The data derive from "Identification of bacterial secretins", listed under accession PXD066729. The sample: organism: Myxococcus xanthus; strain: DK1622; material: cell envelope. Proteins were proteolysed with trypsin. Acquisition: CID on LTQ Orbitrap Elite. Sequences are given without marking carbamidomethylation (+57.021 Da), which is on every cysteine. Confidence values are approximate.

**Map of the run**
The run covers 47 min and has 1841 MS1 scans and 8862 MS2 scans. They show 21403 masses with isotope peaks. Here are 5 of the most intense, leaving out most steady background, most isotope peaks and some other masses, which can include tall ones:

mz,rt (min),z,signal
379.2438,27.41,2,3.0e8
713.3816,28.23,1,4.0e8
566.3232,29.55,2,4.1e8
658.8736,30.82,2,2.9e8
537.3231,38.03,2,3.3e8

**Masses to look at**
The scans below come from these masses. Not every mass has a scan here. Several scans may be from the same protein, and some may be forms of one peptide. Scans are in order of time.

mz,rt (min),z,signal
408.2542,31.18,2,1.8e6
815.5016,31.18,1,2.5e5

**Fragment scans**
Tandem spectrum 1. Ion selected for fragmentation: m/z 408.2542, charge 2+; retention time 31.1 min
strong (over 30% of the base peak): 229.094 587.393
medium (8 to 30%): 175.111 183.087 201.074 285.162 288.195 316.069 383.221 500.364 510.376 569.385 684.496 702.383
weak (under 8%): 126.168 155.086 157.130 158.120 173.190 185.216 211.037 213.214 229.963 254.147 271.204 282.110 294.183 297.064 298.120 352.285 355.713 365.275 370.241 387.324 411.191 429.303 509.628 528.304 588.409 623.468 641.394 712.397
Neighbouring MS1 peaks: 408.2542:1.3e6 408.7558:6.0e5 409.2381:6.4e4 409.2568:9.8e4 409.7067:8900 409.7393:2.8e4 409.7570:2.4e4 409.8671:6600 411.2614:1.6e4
Putative IDs:
1. LDSLVLR (0.98)
Protein: Small ribosomal subunit protein uS4B (rpsD2, Q1CXF1, Myxococcus xanthus)
Peak assignments:
288.195,y2
370.241,y3-NH3
500.364,y4
528.304,b5
569.385,y5-H2O
587.393,y5
641.394,b6

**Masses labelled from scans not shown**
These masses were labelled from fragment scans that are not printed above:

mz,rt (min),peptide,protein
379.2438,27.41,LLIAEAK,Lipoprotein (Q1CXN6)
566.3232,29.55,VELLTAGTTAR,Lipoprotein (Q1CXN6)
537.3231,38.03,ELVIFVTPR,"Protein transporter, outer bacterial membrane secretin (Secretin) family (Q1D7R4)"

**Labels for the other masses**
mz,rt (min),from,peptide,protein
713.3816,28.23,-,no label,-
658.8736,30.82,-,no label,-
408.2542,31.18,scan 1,LDSLVLR,rpsD2
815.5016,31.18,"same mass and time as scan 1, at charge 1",LDSLVLR,rpsD2